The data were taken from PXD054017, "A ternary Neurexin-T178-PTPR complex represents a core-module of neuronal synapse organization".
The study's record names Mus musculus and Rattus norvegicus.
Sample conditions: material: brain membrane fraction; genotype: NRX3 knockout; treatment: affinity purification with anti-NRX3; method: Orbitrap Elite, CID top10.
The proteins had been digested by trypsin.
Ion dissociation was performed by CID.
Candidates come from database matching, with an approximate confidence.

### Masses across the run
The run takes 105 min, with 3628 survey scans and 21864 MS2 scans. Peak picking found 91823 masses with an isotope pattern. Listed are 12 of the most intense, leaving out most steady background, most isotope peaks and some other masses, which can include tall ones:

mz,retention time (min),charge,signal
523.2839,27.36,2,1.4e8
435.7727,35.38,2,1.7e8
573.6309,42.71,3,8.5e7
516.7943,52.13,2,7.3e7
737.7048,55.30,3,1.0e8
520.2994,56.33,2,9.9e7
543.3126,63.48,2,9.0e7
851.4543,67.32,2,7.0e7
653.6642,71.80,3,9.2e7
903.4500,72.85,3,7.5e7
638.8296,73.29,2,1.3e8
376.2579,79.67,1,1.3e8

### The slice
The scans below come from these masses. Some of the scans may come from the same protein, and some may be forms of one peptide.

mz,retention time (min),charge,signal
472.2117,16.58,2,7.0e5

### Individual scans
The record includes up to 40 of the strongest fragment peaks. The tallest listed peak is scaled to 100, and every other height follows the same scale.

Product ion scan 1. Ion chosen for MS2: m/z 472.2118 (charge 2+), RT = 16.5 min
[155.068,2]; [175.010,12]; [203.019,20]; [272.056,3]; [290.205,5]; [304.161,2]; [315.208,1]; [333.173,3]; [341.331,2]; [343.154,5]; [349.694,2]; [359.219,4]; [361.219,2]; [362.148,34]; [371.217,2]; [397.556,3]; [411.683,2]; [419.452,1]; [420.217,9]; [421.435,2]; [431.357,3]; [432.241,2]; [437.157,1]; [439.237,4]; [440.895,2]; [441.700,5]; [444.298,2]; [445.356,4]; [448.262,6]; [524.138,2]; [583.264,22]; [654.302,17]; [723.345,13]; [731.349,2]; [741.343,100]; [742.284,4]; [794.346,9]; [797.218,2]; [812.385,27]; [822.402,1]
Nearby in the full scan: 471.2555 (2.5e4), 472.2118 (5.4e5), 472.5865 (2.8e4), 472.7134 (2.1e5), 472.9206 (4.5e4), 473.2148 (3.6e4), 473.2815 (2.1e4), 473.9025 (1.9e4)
Fragment annotation: 333.173 [y3 +GEK], 420.217 [y4 +S], 583.264 [y5 +Y], 654.302 [y6 +A], 741.343 [y7 +S], 812.385 [y8 +A], 723.345 [y7-18], 794.346 [y8-18], 343.154 [b4-18]
Candidates, best first:
* MASAYSGEK 99%

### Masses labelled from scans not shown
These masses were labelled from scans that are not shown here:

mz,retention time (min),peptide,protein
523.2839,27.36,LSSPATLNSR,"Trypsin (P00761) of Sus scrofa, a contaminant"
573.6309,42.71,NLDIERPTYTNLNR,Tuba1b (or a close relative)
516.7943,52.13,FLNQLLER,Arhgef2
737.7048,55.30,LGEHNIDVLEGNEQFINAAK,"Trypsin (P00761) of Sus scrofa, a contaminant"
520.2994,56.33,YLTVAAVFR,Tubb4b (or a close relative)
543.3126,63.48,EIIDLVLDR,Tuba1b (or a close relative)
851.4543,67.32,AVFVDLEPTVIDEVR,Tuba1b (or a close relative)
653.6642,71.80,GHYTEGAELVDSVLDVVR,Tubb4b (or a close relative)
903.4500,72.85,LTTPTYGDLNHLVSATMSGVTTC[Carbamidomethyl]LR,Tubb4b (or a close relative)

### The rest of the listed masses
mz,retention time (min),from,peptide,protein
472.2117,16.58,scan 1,MASAYSGEK,Bsn
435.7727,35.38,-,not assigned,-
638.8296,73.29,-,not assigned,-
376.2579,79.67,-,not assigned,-